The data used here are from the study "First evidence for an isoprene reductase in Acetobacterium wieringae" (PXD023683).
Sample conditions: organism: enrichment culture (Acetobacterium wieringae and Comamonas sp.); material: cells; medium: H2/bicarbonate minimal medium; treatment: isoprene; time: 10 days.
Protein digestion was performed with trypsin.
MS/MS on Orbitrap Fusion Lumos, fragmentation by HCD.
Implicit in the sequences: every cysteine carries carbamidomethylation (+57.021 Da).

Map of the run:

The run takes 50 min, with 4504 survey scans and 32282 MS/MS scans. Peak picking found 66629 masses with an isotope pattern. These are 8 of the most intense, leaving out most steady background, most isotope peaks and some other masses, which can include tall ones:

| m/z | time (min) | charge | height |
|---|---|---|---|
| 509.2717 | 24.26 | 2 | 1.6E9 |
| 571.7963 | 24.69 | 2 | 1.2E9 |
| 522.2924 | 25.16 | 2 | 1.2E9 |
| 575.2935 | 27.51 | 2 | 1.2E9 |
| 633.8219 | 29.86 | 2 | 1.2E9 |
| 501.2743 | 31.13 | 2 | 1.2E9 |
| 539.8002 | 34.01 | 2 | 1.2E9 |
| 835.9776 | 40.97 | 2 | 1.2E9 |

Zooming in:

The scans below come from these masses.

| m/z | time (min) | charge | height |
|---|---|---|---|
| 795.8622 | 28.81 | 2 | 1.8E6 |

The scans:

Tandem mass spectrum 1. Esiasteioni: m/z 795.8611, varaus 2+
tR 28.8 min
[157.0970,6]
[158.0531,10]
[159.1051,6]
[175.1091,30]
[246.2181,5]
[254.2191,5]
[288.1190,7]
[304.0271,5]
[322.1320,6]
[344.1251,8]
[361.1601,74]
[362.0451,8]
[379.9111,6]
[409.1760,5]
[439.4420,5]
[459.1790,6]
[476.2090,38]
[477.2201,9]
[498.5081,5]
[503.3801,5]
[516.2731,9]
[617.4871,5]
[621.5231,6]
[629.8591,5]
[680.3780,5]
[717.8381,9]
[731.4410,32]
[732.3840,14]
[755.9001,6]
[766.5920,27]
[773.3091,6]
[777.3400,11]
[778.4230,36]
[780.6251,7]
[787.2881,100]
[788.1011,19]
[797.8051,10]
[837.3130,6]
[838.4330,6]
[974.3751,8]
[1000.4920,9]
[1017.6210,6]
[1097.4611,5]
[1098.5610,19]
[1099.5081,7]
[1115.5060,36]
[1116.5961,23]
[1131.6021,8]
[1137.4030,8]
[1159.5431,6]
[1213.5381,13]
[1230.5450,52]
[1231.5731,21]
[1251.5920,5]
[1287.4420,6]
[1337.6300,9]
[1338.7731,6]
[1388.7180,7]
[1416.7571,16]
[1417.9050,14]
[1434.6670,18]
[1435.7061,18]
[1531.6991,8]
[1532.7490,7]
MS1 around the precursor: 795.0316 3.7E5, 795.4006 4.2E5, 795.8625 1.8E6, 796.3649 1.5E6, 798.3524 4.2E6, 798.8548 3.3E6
Top hit: RPSLYGYYDDGER - confident, 99%
Explained peaks:
476.2090	y(4)
459.1790	y(7)^2+
974.3751	y(8)
1137.4030	y(9)
1434.6670	y(12)
717.8381	y(12)^2+
1000.4920	b(8)
1115.5060	b(9)
1230.5450	b(10)
1213.5381	b(10)-17
477.2201	y(4) iso1

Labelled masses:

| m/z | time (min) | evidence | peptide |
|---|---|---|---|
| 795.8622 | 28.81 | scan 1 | RPSLYGYYDDGER |